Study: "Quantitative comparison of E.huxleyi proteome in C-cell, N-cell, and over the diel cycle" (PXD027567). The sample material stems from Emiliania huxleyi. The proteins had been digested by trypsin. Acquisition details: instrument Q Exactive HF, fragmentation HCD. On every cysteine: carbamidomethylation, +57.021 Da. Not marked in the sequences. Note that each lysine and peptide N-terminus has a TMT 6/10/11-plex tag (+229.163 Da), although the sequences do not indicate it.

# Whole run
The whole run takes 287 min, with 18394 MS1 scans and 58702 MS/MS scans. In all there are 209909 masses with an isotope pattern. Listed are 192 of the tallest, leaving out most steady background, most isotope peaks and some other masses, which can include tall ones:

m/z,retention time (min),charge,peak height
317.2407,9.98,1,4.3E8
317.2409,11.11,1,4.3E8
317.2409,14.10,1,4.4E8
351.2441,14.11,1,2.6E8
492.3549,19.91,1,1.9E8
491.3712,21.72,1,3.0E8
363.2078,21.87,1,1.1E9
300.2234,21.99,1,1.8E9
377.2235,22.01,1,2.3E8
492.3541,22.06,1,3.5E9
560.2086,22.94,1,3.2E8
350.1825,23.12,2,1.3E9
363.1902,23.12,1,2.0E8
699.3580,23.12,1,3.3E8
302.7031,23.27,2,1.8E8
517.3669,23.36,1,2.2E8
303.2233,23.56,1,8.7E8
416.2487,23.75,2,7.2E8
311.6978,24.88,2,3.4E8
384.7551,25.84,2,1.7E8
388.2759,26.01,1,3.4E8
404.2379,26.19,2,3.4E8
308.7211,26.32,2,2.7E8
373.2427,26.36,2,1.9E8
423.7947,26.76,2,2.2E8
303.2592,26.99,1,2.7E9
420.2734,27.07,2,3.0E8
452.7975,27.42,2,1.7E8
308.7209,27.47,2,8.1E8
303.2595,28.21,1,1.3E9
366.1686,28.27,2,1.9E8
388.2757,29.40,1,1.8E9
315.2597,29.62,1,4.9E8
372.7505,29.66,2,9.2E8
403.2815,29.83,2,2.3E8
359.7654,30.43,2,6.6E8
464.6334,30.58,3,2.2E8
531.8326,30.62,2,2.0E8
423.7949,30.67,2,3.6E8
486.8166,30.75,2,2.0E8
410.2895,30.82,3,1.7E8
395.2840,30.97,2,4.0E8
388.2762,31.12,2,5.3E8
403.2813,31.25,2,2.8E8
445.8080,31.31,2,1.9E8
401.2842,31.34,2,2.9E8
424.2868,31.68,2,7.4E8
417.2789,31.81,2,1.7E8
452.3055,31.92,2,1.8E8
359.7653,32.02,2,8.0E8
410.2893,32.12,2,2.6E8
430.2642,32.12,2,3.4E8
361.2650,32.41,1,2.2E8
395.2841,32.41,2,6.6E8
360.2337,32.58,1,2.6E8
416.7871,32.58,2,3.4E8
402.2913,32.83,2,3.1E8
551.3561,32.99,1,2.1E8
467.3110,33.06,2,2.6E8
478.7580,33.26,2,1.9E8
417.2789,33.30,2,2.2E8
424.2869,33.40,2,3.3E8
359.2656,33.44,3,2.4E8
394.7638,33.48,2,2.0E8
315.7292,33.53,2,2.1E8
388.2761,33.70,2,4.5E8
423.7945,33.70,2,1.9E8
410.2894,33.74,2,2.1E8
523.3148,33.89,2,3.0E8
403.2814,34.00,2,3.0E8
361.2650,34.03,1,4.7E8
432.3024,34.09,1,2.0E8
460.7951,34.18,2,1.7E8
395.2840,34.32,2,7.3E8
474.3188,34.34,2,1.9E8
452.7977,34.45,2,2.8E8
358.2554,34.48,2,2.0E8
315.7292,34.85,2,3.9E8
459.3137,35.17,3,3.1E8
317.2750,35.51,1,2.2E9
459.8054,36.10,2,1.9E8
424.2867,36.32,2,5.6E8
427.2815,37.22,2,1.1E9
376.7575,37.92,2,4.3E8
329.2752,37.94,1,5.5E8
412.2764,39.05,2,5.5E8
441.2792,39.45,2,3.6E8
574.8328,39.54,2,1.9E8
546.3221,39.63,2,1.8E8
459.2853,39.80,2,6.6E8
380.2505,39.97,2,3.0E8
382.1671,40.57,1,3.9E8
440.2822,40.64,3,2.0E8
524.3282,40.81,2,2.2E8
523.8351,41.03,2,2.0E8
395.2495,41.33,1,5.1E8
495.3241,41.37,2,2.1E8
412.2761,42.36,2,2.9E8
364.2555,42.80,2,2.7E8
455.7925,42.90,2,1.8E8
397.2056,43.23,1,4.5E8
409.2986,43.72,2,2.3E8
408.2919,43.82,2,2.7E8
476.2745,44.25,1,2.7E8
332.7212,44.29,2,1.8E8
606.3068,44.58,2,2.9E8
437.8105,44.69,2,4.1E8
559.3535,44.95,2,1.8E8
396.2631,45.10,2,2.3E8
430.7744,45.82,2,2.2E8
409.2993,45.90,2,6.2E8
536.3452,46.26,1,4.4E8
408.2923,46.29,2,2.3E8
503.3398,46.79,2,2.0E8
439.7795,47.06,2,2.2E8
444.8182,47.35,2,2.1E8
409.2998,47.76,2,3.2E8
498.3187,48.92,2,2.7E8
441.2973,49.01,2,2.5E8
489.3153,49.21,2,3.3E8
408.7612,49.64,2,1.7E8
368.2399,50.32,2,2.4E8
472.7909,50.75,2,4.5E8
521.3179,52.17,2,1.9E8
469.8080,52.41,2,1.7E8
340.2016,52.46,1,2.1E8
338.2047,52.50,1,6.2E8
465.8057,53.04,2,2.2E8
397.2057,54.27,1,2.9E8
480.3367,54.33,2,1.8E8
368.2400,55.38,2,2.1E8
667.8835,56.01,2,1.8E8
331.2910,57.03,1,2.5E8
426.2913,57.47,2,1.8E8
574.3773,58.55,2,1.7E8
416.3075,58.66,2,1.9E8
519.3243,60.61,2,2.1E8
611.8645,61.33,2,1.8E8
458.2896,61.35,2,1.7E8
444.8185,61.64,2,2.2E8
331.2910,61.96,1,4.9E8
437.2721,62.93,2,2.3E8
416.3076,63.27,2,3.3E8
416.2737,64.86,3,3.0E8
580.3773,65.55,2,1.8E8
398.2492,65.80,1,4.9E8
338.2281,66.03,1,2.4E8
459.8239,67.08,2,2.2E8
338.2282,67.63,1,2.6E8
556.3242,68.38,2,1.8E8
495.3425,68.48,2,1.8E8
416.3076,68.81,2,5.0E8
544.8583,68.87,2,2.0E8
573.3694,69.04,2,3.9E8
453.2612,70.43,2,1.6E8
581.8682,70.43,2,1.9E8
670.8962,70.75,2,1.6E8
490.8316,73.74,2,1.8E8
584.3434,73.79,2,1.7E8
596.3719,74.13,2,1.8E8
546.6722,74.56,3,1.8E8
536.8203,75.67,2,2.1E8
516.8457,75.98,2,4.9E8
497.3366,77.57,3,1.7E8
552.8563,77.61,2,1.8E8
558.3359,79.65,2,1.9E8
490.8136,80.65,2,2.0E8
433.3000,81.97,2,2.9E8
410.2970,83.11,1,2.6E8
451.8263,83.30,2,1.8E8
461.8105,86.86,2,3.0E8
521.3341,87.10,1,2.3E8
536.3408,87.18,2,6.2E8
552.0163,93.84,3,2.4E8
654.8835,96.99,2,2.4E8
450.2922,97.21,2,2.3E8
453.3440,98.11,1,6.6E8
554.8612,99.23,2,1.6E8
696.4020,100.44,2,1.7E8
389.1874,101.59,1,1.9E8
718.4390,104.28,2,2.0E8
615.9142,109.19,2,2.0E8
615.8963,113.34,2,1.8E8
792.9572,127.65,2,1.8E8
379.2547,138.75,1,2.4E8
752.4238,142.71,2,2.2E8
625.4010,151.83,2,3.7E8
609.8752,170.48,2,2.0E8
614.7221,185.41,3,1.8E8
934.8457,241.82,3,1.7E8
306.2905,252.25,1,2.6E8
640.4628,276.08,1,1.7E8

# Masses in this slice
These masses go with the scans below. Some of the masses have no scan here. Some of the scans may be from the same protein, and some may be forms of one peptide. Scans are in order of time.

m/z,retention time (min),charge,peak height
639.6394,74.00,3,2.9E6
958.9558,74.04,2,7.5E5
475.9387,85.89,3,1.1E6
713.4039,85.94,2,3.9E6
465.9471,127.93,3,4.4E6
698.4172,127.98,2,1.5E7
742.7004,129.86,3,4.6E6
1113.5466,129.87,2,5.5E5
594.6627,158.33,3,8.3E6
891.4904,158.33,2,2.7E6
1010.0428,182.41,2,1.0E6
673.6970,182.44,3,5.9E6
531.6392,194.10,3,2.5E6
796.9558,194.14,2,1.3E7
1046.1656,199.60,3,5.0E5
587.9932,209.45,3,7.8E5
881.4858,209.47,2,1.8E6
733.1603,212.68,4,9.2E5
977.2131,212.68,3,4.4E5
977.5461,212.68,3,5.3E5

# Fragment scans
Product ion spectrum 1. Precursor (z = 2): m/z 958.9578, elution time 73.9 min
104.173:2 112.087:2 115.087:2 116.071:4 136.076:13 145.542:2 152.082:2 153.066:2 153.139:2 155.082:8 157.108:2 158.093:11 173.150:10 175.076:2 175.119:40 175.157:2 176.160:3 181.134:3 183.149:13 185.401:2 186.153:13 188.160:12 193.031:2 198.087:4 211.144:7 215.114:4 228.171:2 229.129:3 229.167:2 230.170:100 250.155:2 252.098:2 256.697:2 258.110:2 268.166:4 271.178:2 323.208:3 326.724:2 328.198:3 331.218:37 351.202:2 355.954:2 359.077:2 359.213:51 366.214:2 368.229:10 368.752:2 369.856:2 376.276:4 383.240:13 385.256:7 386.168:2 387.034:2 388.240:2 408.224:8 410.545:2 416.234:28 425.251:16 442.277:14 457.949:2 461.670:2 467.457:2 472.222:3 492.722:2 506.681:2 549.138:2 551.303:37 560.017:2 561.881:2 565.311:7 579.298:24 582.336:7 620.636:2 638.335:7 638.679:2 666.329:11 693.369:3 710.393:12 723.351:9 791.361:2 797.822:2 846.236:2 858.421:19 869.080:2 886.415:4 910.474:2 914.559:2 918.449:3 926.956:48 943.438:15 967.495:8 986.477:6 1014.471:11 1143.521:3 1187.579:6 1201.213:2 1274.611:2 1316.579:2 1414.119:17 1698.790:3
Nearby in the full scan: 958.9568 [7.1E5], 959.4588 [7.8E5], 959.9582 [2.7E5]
Peptide call: EGYSGYGAEQGM[+15.9949]GPLR (99%)
Source protein: Aminotransferase class I/classII large domain-containing protein (EMIHUDRAFT_456646, R1EUC3)
Peak assignments: 112.087 imm R-NH3, 136.076 imm Y, 155.082 int. GP, 157.108 y1-H2O, 158.093 y1-NH3, 175.119 y1, 183.149 int. PL-CO, 211.144 int. PL, 230.170 cleaved tag, 258.110 int. EQ, 268.166 int. GPL, 271.178 y2-NH3, 331.218 a1, 359.213 b1, 368.229 y3-NH3, 385.256 y3, 386.168 int. GAEQ, 388.240 a2, 416.234 b2, 425.251 y4-NH3, 442.277 y4, 551.303 a3, 579.298 b3, 582.336 y6-CH4SO, 638.335 a4, 666.329 b4, 710.393 y7-CH4SO, 723.351 b5, 858.421 a6, 886.415 b6, 910.474 y9-CH4SO, 926.956 p-CH4SO^2+, 943.438 b7, 967.495 y10-CH4SO, 986.477 a8, 1014.471 b8, 1143.521 b9, 1187.579 y12-CH4SO, 1274.611 y13-CH4SO

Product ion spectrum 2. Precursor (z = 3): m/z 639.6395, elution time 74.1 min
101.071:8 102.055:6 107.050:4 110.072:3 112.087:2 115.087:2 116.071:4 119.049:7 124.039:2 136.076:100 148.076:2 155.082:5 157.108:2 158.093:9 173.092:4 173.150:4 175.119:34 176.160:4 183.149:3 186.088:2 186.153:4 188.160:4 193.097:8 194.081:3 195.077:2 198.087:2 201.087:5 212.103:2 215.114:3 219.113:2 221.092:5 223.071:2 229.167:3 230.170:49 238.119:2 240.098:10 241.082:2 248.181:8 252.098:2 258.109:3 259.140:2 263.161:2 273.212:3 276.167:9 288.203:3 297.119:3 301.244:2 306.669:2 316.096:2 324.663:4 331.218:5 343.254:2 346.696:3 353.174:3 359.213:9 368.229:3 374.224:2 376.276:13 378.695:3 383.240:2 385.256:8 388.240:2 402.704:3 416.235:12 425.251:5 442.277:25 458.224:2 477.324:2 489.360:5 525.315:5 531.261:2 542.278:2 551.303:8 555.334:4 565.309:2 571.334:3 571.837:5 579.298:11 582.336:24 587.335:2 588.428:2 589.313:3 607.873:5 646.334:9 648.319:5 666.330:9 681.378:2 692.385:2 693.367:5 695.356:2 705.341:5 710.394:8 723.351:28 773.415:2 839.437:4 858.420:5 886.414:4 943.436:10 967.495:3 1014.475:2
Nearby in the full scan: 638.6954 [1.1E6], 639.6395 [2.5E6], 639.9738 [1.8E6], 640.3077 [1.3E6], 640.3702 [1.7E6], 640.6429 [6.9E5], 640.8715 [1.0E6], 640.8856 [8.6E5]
The same neutral mass as scan 1, in a different charge state and at about the same time. The peaks in common include that scan's b4, b5, b6, b7, b8, y1, y3 and y4.
Peptide call: EGYSGYGAEQGM[+15.9949]GPLR (99%)
Source protein: Aminotransferase class I/classII large domain-containing protein (EMIHUDRAFT_456646, R1EUC3)
Peak assignments: 101.071 imm Q, 102.055 imm E, 112.087 imm R-NH3, 136.076 imm Y, 155.082 int. GP, 157.108 y1-H2O, 158.093 y1-NH3, 173.092 int. AE-CO, 175.119 y1, 186.088 int. QG, 193.097 int. GY-CO, 201.087 int. AE, 221.092 int. GY, 230.170 cleaved tag, 240.098 int. EQ-H2O, 258.109 int. EQ, 288.203 y2, 331.218 a1, 359.213 b1, 368.229 y3-NH3, 385.256 y3, 388.240 a2, 416.235 b2, 425.251 y4-NH3, 442.277 y4, 525.315 y5-CH4SO, 551.303 a3, 579.298 b3, 582.336 y6-CH4SO, 589.313 y5, 646.334 y6, 648.319 b4-H2O, 666.330 b4, 695.356 a5, 705.341 b5-H2O, 710.394 y7-CH4SO, 723.351 b5, 839.437 y8-CH4SO, 858.420 a6, 886.414 b6, 943.436 b7, 967.495 y10-CH4SO, 1014.475 b8

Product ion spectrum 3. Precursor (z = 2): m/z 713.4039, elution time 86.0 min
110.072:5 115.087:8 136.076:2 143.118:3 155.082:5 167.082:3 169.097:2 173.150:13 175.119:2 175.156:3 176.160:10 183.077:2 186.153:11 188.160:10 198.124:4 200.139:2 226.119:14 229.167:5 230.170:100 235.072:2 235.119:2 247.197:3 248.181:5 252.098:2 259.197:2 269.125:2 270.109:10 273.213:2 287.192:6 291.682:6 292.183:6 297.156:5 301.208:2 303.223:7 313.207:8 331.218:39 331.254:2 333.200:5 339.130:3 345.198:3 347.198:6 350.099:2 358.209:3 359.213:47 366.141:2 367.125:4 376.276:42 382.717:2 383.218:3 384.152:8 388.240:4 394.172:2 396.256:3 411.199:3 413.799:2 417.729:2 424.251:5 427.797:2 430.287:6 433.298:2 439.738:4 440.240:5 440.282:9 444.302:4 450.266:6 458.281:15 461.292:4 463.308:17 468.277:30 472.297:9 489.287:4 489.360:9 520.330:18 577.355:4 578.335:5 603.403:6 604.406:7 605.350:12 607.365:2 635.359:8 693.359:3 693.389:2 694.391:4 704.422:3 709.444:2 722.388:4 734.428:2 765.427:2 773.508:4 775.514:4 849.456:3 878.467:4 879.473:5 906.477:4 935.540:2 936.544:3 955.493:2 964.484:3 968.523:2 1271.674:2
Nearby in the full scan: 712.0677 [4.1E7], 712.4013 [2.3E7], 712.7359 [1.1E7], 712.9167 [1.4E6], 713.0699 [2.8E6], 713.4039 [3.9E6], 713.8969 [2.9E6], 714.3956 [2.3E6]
Peptide call: EVFVSDGSK (99%)
Source protein: Aminotransferase class I/classII large domain-containing protein (EMIHUDRAFT_456646, R1EUC3)
Peak assignments: 230.170 cleaved tag, 331.218 a1, 359.213 b1, 376.276 y1, 430.287 a2, 458.281 b2, 463.308 y2, 520.330 y3, 577.355 a3, 605.350 b3, 635.359 y4, 704.422 b4, 722.388 y5, 906.477 b6, 968.523 y7

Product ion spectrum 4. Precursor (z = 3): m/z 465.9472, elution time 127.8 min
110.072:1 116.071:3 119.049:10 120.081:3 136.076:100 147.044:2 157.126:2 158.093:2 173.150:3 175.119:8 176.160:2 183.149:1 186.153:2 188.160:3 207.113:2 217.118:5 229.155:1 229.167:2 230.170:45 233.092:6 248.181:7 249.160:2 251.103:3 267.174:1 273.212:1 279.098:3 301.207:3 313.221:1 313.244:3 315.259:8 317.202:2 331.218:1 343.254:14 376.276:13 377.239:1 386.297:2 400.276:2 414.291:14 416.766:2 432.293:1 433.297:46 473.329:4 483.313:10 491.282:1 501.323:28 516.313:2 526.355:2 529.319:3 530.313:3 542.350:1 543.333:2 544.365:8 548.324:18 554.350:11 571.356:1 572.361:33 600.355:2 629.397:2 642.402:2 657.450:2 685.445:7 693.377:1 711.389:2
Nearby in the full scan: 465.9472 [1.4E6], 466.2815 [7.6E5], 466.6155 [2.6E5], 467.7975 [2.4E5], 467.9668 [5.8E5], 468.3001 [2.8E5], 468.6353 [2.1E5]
Peptide call: IASALYDGK (99%)
Source protein: Aminotransferase class I/classII large domain-containing protein (EMIHUDRAFT_456646, R1EUC3)
Peak assignments: 136.076 imm Y, 230.170 cleaved tag, 251.103 int. YD-CO, 279.098 int. YD, 315.259 a1, 343.254 b1, 376.276 y1, 386.297 a2, 414.291 b2, 433.297 y2, 473.329 a3, 483.313 b3-H2O, 501.323 b3, 530.313 y3-H2O, 544.365 a4, 548.324 y3, 554.350 b4-H2O, 572.361 b4, 657.450 a5, 685.445 b5, 693.377 y4-H2O, 711.389 y4

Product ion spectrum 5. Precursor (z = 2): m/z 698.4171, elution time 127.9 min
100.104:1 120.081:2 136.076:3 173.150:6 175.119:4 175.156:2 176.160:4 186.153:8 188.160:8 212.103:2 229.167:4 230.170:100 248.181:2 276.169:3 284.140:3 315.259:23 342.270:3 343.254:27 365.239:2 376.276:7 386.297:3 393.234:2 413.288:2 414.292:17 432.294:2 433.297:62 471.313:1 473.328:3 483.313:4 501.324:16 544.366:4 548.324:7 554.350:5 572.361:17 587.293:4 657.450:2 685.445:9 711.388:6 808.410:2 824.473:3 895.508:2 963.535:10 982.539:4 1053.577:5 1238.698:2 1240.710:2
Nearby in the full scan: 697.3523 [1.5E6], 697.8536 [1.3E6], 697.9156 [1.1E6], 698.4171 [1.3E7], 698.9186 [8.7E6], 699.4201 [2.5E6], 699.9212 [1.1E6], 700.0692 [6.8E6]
The same neutral mass as scan 4, in a different charge state and at about the same time. The peaks in common include scan 4's b2, b3, b4, b5, y1, y2, y3 and y4.
Peptide call: IASALYDGK (99%)
Source protein: Aminotransferase class I/classII large domain-containing protein (EMIHUDRAFT_456646, R1EUC3)
Peak assignments: 136.076 imm Y, 230.170 cleaved tag, 315.259 a1, 343.254 b1, 376.276 y1, 386.297 a2, 414.292 b2, 433.297 y2, 473.328 a3, 483.313 b3-H2O, 501.324 b3, 544.366 a4, 548.324 y3, 554.350 b4-H2O, 572.361 b4, 657.450 a5, 685.445 b5, 711.388 y4, 824.473 y5, 895.508 y6, 963.535 b7, 982.539 y7, 1053.577 y8

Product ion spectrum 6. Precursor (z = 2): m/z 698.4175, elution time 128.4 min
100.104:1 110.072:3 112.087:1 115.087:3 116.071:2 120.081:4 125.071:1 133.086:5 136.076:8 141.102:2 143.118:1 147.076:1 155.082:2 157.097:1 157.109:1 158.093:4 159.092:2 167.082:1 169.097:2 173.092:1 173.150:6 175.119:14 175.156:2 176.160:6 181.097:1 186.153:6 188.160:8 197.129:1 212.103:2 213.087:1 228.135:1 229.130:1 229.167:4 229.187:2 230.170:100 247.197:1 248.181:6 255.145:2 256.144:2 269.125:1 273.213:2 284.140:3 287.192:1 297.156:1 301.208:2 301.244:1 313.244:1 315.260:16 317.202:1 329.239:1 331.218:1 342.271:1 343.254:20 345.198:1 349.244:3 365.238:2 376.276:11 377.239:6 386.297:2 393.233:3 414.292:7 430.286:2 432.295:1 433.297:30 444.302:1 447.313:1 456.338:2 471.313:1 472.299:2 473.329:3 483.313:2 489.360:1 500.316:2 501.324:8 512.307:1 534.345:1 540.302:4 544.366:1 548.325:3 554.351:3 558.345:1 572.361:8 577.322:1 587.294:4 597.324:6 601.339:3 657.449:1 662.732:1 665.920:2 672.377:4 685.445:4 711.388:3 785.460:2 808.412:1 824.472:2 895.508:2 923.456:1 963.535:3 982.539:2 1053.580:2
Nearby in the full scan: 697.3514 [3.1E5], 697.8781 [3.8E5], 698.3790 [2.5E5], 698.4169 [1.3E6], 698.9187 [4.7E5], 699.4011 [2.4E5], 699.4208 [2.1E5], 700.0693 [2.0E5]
Same neutral mass as scan 4, at another charge. Recurring here: that scan's b2, b3, b4, b5, y1, y2, y3 and y4.
Peptide call: IASALYDGK (99%)
Source protein: Aminotransferase class I/classII large domain-containing protein (EMIHUDRAFT_456646, R1EUC3)
Peak assignments: 136.076 imm Y, 230.170 cleaved tag, 315.260 a1, 343.254 b1, 376.276 y1, 386.297 a2, 414.292 b2, 433.297 y2, 473.329 a3, 483.313 b3-H2O, 501.324 b3, 544.366 a4, 548.325 y3, 554.351 b4-H2O, 572.361 b4, 657.449 a5, 685.445 b5, 711.388 y4, 824.472 y5, 895.508 y6, 963.535 b7, 982.539 y7, 1053.580 y8

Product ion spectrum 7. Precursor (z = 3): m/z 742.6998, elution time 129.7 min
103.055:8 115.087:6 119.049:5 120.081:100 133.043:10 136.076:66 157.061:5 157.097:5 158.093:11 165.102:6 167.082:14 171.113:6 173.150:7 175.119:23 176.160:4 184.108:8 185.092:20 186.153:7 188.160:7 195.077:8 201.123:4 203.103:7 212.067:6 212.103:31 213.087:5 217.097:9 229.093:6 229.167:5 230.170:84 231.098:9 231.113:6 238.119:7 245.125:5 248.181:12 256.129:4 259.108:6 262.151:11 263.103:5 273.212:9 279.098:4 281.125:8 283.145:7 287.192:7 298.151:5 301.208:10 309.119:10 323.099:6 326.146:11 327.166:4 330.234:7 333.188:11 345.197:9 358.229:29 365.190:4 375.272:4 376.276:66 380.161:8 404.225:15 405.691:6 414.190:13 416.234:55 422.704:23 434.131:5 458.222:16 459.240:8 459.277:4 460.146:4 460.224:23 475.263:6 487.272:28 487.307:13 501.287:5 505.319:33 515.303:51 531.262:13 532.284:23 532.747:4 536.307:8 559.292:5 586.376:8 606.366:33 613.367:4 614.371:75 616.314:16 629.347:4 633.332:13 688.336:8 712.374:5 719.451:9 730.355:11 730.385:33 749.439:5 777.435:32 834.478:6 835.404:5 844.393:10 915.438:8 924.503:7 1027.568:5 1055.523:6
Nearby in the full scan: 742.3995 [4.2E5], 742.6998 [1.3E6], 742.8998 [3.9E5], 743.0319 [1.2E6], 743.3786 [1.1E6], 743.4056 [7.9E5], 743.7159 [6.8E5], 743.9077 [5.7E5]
Peptide call: ADVVYFCSPNNPTGAAASR (99%)
Source protein: Aminotransferase class I/classII large domain-containing protein (EMIHUDRAFT_456646, R1EUC3)
Peak assignments: 120.081 imm F, 133.043 imm C(cam), 136.076 imm Y, 157.097 int. SP-CO, 158.093 y1-NH3, 167.082 int. SP-H2O, 175.119 y1, 184.108 int. PN-CO, 185.092 int. SP, 212.103 int. PN, 229.093 int. NN, 230.170 cleaved tag, 238.119 int. PTG-H2O, 245.125 y2-NH3, 256.129 int. PTG, 262.151 y2, 273.212 a1, 301.208 b1, 326.146 int. PNN, 327.166 int. PTGA, 333.188 y3, 404.225 y4, 416.234 b2, 475.263 y5, 487.307 a3, 515.303 b3, 532.284 y6, 586.376 a4, 614.371 b4, 633.332 y7, 712.374 y8-H2O, 730.385 y8, 749.439 a5, 777.435 b5, 924.503 b6, 1055.523 y11

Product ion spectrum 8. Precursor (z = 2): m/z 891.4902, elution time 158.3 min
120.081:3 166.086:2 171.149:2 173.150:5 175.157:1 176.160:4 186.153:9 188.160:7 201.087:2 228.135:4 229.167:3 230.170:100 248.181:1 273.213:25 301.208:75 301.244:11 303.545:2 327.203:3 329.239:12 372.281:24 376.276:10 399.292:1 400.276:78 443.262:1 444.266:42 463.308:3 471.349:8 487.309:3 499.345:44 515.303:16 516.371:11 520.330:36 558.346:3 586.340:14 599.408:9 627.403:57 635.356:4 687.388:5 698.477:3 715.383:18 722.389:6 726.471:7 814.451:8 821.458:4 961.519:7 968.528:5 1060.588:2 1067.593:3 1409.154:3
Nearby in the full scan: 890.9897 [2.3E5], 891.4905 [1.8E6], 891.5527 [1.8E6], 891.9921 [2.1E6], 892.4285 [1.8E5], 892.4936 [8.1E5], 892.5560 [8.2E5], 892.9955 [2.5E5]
Against scan 3, the neutral mass is about 356.17 Da heavier. The peaks in common include that scan's y1, y2, y3, y4, y5 and y7. Moved by the same mass: scan 3's b1 to 715.383 (b5 here), b2 to 814.451 (b6 here), b3 to 961.519 (b7 here), b4 to 1060.588 (b8 here).
Peptide call: VDAAEVFVSDGSK (99%)
Source protein: Aminotransferase class I/classII large domain-containing protein (EMIHUDRAFT_456646, R1EUC3)
Peak assignments: 120.081 imm F, 230.170 cleaved tag, 301.244 a1, 329.239 b1, 376.276 y1, 444.266 b2, 463.308 y2, 487.309 a3, 515.303 b3, 520.330 y3, 558.346 a4, 586.340 b4, 635.356 y4, 687.388 a5, 715.383 b5, 722.389 y5, 814.451 b6, 821.458 y6, 961.519 b7, 968.528 y7, 1060.588 b8, 1067.593 y8

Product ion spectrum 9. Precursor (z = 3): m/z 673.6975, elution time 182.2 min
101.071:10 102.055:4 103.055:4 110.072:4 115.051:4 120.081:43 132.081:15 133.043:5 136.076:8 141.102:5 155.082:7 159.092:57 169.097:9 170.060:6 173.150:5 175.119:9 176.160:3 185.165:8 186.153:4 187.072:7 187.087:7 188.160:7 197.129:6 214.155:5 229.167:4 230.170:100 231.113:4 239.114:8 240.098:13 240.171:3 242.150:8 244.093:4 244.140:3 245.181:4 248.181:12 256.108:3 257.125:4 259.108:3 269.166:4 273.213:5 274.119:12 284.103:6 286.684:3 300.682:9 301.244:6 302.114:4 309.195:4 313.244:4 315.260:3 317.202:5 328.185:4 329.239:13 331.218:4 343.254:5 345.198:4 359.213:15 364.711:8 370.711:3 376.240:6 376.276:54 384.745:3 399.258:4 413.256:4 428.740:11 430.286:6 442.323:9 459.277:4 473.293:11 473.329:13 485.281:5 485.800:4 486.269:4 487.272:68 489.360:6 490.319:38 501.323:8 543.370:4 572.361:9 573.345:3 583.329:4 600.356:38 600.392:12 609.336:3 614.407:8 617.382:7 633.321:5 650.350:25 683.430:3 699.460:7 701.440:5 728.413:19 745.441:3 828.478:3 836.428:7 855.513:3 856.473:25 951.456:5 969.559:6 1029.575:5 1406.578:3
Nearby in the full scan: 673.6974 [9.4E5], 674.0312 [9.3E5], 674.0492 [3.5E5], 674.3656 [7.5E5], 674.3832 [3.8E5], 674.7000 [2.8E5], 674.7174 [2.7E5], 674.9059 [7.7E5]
Peptide call: EQLQQLVDWCNK (99%)
Source protein: Aminotransferase class I/classII large domain-containing protein (EMIHUDRAFT_456646, R1EUC3)
Peak assignments: 101.071 imm Q, 102.055 imm E, 133.043 imm C(cam), 159.092 imm W, 230.170 cleaved tag, 328.185 int. LVD, 331.218 a1, 359.213 b1, 376.276 y1, 459.277 a2, 473.293 y2-NH3, 487.272 b2, 490.319 y2, 572.361 a3, 583.329 b3-NH3, 600.356 b3, 633.321 y3-NH3, 650.350 y3, 728.413 b4, 828.478 a5, 836.428 y4, 856.473 b5, 951.456 y5, 969.559 b6

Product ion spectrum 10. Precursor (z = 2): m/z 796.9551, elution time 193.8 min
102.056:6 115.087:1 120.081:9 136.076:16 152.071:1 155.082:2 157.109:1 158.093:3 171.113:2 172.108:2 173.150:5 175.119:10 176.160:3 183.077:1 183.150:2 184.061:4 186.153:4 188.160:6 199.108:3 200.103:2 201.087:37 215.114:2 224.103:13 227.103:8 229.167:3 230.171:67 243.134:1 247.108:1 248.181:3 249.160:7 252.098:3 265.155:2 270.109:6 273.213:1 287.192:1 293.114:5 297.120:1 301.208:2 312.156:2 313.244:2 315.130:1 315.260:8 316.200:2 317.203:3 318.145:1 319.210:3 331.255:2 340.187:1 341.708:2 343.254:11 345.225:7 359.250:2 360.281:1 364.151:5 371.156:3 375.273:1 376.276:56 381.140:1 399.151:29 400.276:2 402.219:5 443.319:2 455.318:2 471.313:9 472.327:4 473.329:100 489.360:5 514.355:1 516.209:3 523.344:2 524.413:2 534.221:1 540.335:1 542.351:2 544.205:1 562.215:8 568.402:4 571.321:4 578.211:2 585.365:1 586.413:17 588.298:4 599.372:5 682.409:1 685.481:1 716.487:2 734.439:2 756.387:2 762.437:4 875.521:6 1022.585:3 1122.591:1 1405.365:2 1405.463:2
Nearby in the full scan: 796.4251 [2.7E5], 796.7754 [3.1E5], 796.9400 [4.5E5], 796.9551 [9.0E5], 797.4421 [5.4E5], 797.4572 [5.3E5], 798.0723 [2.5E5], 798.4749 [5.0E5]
Peptide call: LQAGYLFPEIGR (99%)
Source protein: Aminotransferase class I/classII large domain-containing protein (EMIHUDRAFT_456646, R1EUC3)
Peak assignments: 102.056 imm E, 120.081 imm F, 136.076 imm Y, 157.109 y1-H2O, 158.093 y1-NH3, 175.119 y1, 215.114 y2-NH3, 230.171 cleaved tag, 315.260 a1, 343.254 b1, 345.225 y3, 443.319 a2, 471.313 b2, 514.355 a3, 542.351 b3, 571.321 y5, 599.372 b4, 734.439 a5, 762.437 b5, 875.521 b6, 1022.585 b7, 1122.591 y10

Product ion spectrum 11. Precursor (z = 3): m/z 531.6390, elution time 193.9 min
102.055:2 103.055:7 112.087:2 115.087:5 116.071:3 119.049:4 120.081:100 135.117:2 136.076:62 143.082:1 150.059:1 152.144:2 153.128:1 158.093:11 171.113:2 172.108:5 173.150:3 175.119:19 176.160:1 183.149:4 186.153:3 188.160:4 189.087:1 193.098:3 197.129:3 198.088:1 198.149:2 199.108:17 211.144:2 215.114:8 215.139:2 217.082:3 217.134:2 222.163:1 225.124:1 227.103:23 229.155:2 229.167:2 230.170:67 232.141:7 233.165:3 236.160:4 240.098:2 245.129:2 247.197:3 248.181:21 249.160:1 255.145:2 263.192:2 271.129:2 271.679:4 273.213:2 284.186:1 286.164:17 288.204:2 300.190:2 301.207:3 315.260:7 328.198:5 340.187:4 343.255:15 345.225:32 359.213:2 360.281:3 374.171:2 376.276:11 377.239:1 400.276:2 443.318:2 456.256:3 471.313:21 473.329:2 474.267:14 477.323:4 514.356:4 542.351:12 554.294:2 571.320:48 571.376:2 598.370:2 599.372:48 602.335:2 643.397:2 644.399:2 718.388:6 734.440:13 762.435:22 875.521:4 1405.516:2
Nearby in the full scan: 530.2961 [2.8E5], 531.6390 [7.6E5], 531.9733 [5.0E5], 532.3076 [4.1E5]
The same neutral mass as scan 10, in a different charge state and at about the same time. Shared peaks include scan 10's b2, b3, b4, b5, b6, y1, y3 and y5.
Peptide call: LQAGYLFPEIGR (99%)
Source protein: Aminotransferase class I/classII large domain-containing protein (EMIHUDRAFT_456646, R1EUC3)
Peak assignments: 102.055 imm E, 112.087 imm R-NH3, 120.081 imm F, 136.076 imm Y, 158.093 y1-NH3, 171.113 int. IG, 175.119 y1, 199.108 int. PE-CO, 215.114 y2-NH3, 217.134 int. FP-CO, 227.103 int. PE, 230.170 cleaved tag, 232.141 y2, 245.129 int. FP, 286.164 y5^2+, 315.260 a1, 328.198 y3-NH3, 340.187 int. PEI, 343.255 b1, 345.225 y3, 374.171 int. FPE, 443.318 a2, 456.256 y4-H2O, 471.313 b2, 474.267 y4, 514.356 a3, 542.351 b3, 554.294 y5-NH3, 571.320 y5, 571.376 a4, 599.372 b4, 718.388 y6, 734.440 a5, 762.435 b5, 875.521 b6

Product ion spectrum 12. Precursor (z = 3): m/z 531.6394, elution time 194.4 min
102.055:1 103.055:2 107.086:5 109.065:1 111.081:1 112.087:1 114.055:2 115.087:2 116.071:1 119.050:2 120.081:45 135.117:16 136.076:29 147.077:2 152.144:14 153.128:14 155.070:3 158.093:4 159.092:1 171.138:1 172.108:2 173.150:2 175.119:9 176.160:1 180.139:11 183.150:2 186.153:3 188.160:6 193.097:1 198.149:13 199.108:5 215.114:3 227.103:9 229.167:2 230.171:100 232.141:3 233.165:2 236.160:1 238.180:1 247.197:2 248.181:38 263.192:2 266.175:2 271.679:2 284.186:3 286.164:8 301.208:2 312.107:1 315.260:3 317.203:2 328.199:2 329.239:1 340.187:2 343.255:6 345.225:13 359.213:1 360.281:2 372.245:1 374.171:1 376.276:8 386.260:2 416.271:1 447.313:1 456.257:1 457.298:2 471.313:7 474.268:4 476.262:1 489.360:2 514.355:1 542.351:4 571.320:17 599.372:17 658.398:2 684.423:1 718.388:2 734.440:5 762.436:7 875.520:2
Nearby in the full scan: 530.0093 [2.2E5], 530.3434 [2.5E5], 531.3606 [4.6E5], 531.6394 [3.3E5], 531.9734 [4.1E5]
The same neutral mass as scan 10, at another charge. Shared peaks include that scan's b2, b3, b4, b5, b6, y1, y3 and y5.
Peptide call: LQAGYLFPEIGR (99%)
Source protein: Aminotransferase class I/classII large domain-containing protein (EMIHUDRAFT_456646, R1EUC3)
Peak assignments: 102.055 imm E, 112.087 imm R-NH3, 120.081 imm F, 136.076 imm Y, 158.093 y1-NH3, 175.119 y1, 215.114 y2-NH3, 230.171 cleaved tag, 232.141 y2, 286.164 y5^2+, 315.260 a1, 328.199 y3-NH3, 340.187 int. PEI, 343.255 b1, 345.225 y3, 374.171 int. FPE, 456.257 y4-H2O, 471.313 b2, 474.268 y4, 514.355 a3, 542.351 b3, 571.320 y5, 599.372 b4, 718.388 y6, 734.440 a5, 762.436 b5, 875.520 b6

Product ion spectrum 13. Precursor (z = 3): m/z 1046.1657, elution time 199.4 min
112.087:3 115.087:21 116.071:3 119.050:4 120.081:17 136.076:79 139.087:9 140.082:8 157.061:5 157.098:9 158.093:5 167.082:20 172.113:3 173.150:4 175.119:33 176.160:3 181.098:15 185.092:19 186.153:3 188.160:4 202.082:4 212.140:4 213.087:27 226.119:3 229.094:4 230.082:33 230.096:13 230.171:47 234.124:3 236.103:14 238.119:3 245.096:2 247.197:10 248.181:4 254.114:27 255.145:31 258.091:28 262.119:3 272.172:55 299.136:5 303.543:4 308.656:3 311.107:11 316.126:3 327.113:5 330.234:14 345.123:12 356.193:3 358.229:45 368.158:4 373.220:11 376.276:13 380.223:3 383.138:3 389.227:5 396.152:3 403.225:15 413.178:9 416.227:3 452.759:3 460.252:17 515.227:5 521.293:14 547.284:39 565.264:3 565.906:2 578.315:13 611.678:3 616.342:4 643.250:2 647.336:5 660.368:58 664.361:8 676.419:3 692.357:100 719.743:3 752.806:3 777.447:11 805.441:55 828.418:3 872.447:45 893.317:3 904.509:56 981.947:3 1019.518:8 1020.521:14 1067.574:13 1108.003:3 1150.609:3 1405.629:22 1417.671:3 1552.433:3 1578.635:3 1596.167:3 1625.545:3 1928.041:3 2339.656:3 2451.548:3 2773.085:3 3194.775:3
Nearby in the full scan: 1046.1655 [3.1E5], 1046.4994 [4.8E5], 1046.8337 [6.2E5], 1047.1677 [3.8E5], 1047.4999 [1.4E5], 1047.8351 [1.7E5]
Peptide call: QYGNIVYM[+15.9949]PCSPSNNFFPDLSSTPR (99%)
Source protein: Aminotransferase class I/classII large domain-containing protein (EMIHUDRAFT_456646, R1EUC3)
Peak assignments: 112.087 imm R-NH3, 120.081 imm F, 136.076 imm Y, 157.098 int. SP-CO, 158.093 y1-NH3, 167.082 int. SP-H2O, 175.119 y1, 185.092 int. SP, 202.082 int. SN, 213.087 int. PD, 229.094 int. NN, 230.096 int. PC-CO, 230.171 cleaved tag, 234.124 int. NF-CO, 245.096 int. M[+15.9949]P, 255.145 y2-NH3, 258.091 int. PC, 262.119 int. NF, 272.172 y2, 299.136 int. PSN, 311.107 int. YM[+15.9949], 316.126 int. SNN, 327.113 int. PCS-H2O, 330.234 a1, 345.123 int. PCS, 356.193 y3-NH3, 358.229 b1, 373.220 y3, 413.178 int. PSNN, 460.252 y4, 521.293 b2, 547.284 y5, 578.315 b3, 643.250 int. PCSPSN, 660.368 y6, 664.361 a4, 692.357 b4, 777.447 a5, 805.441 b5, 872.447 y8, 904.509 b6, 1019.518 y9, 1067.574 b7, 1150.609 b8-CH4SO

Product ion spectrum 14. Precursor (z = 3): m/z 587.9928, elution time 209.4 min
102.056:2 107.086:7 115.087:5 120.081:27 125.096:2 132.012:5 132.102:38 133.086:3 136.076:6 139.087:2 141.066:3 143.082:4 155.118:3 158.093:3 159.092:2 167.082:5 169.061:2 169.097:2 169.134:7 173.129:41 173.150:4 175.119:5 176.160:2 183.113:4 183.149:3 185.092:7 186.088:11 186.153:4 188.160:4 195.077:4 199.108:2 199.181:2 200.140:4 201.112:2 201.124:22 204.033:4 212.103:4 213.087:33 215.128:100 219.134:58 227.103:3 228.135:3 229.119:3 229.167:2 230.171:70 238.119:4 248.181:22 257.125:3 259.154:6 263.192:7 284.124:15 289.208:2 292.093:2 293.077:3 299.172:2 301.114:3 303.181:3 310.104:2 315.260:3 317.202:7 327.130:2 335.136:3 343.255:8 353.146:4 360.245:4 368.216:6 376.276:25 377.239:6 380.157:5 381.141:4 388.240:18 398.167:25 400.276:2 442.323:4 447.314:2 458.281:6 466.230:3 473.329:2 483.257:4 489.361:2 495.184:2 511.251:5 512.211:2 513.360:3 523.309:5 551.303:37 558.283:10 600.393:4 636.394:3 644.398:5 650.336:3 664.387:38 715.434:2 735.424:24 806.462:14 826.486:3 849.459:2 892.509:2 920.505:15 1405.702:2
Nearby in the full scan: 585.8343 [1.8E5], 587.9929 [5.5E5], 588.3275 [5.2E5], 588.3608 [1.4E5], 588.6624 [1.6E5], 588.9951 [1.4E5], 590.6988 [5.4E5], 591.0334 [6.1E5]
Peptide call: SAYLAANPDANIISL (99%)
Source protein: Aminotransferase class I/classII large domain-containing protein (EMIHUDRAFT_456646, R1EUC3)
Peak assignments: 132.102 y1, 136.076 imm Y, 201.124 y2-H2O, 219.134 y2, 230.171 cleaved tag, 257.125 int. AAN, 284.124 int. PDA, 289.208 a1, 299.172 int. ANI, 301.114 int. DAN, 317.202 b1, 327.130 int. NPD, 360.245 a2, 388.240 b2, 398.167 int. ANPD, 511.251 int. PDANI, 523.309 a3, 551.303 b3, 636.394 a4, 664.387 b4, 735.424 b5, 806.462 b6, 892.509 a7, 920.505 b7

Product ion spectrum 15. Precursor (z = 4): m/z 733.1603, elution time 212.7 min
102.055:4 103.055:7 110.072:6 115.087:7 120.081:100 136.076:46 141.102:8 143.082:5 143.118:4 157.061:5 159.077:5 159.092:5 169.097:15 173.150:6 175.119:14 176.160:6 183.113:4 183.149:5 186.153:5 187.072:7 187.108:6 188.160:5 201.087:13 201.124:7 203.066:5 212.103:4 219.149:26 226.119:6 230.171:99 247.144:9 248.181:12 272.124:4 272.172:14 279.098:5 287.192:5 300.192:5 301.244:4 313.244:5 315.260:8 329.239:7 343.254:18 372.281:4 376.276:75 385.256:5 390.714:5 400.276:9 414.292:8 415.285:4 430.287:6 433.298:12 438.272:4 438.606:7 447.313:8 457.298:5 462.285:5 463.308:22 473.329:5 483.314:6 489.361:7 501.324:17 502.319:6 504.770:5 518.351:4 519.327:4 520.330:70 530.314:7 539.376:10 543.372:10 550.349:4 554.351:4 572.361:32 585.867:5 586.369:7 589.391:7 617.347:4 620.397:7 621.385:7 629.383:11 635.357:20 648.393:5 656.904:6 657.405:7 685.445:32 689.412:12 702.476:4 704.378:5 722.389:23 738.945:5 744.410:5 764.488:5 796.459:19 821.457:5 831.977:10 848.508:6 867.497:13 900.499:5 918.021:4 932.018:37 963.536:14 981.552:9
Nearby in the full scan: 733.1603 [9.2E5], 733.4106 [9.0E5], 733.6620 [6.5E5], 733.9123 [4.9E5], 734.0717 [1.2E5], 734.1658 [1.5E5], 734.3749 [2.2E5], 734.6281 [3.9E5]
Against scan 8, the neutral mass is about 1147.65 Da heavier. The peaks in common include that scan's y1, y2, y3, y4, y5 and y6.
Peptide call: IASALYDGKVDAAEVFVSDGSK (99%)
Source protein: Aminotransferase class I/classII large domain-containing protein (EMIHUDRAFT_456646, R1EUC3)
Peak assignments: 102.055 imm E, 115.087 int. AA-CO, 120.081 imm F, 136.076 imm Y, 143.082 int. AA, 159.077 int. AS, 169.097 int. VS-H2O, 187.072 int. DA, 187.108 int. VS, 201.087 int. AE, 203.066 int. SD, 219.149 int. VF-CO, 230.171 cleaved tag, 247.144 int. VF, 272.124 int. AAE, 279.098 int. YD, 315.260 a1, 343.254 b1, 376.276 y1, 414.292 b2, 415.285 int. GK, 463.308 y2, 473.329 a3, 483.314 b3-H2O, 501.324 b3, 502.319 y3-H2O, 520.330 y3, 530.314 int. DGK, 554.351 b4-H2O, 572.361 b4, 617.347 y4-H2O, 629.383 int. DGKV, 635.357 y4, 685.445 b5, 689.412 b9^2+, 704.378 y5-H2O, 722.389 y5, 738.945 b10^2+, 796.459 b11^2+, 821.457 y6, 831.977 b12^2+, 848.508 b6, 867.497 b13^2+, 932.018 b14^2+, 963.536 b7, 981.552 b15^2+

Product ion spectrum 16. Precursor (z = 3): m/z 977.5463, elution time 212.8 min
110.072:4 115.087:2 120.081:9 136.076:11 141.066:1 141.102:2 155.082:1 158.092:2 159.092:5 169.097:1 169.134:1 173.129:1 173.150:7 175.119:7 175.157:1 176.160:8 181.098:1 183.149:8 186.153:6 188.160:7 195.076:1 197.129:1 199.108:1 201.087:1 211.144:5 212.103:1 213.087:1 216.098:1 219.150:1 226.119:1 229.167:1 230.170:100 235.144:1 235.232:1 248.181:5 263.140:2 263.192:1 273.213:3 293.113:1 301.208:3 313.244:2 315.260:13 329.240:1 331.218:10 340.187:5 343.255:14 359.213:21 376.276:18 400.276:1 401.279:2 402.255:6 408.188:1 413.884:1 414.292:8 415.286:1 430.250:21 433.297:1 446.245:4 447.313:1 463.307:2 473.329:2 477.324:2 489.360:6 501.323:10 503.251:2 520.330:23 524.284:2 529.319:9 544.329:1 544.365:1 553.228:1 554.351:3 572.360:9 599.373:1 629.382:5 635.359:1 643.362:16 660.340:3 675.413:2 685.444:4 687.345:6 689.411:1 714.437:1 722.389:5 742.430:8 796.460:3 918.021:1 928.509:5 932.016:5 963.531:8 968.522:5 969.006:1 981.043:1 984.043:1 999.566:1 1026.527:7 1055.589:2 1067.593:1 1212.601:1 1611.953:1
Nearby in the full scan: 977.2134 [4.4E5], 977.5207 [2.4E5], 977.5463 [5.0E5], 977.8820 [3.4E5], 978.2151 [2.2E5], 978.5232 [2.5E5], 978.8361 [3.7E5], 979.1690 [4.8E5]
Peptide call: IASALYDGKVDAAEVFVSDGSK with an M+1 precursor (99%)
Source protein: Aminotransferase class I/classII large domain-containing protein (EMIHUDRAFT_456646, R1EUC3)
Peak assignments: 120.081 imm F, 136.076 imm Y, 230.170 cleaved tag, 315.260 a1, 343.255 b1, 376.276 y1, 414.292 b2, 463.307 y2, 473.329 a3, 501.323 b3, 520.330 y3, 544.365 a4, 554.351 b4-H2O, 572.360 b4, 629.382 int. DGKV, 635.359 y4, 685.444 b5, 689.411 b9^2+, 722.389 y5, 796.460 b11^2+, 932.016 b14^2+, 963.531 b7, 968.522 y7, 984.043 y15^2+, 1067.593 y8

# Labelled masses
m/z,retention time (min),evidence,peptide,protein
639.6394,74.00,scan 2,EGYSGYGAEQGM[+15.9949]GPLR,Aminotransferase class I/classII large domain-containing protein (R1EUC3)
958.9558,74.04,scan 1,EGYSGYGAEQGM[+15.9949]GPLR,Aminotransferase class I/classII large domain-containing protein (R1EUC3)
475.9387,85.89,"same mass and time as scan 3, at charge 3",EVFVSDGSK,Aminotransferase class I/classII large domain-containing protein (R1EUC3)
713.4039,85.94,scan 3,EVFVSDGSK,Aminotransferase class I/classII large domain-containing protein (R1EUC3)
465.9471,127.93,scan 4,IASALYDGK,Aminotransferase class I/classII large domain-containing protein (R1EUC3)
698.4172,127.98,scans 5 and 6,IASALYDGK,Aminotransferase class I/classII large domain-containing protein (R1EUC3)
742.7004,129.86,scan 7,ADVVYFCSPNNPTGAAASR,Aminotransferase class I/classII large domain-containing protein (R1EUC3)
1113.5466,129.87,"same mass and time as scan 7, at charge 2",ADVVYFCSPNNPTGAAASR,Aminotransferase class I/classII large domain-containing protein (R1EUC3)
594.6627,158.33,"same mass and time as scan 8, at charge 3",VDAAEVFVSDGSK,Aminotransferase class I/classII large domain-containing protein (R1EUC3)
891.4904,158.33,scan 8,VDAAEVFVSDGSK,Aminotransferase class I/classII large domain-containing protein (R1EUC3)
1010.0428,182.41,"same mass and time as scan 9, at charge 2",EQLQQLVDWCNK,Aminotransferase class I/classII large domain-containing protein (R1EUC3)
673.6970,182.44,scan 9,EQLQQLVDWCNK,Aminotransferase class I/classII large domain-containing protein (R1EUC3)
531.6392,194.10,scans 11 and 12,LQAGYLFPEIGR,Aminotransferase class I/classII large domain-containing protein (R1EUC3)
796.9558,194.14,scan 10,LQAGYLFPEIGR,Aminotransferase class I/classII large domain-containing protein (R1EUC3)
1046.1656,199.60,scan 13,QYGNIVYM[+15.9949]PCSPSNNFFPDLSSTPR,Aminotransferase class I/classII large domain-containing protein (R1EUC3)
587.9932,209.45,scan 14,SAYLAANPDANIISL,Aminotransferase class I/classII large domain-containing protein (R1EUC3)
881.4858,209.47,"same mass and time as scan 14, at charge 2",SAYLAANPDANIISL,Aminotransferase class I/classII large domain-containing protein (R1EUC3)
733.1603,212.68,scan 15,IASALYDGKVDAAEVFVSDGSK,Aminotransferase class I/classII large domain-containing protein (R1EUC3)
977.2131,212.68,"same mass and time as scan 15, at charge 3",IASALYDGKVDAAEVFVSDGSK,Aminotransferase class I/classII large domain-containing protein (R1EUC3)
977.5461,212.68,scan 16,IASALYDGKVDAAEVFVSDGSK with an M+1 precursor,Aminotransferase class I/classII large domain-containing protein (R1EUC3)

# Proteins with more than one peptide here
- Scans 1, 2, 3, 4, 5, 6, 7, 8, 9, 10, 11, 12, 13, 14, 15 and 16: 10 peptides of Aminotransferase class I/classII large domain-containing protein (EMIHUDRAFT_456646, R1EUC3). These scans cover residues 41-52, 55-69, 97-112, 115-136 and 181-236 of its 411 residues.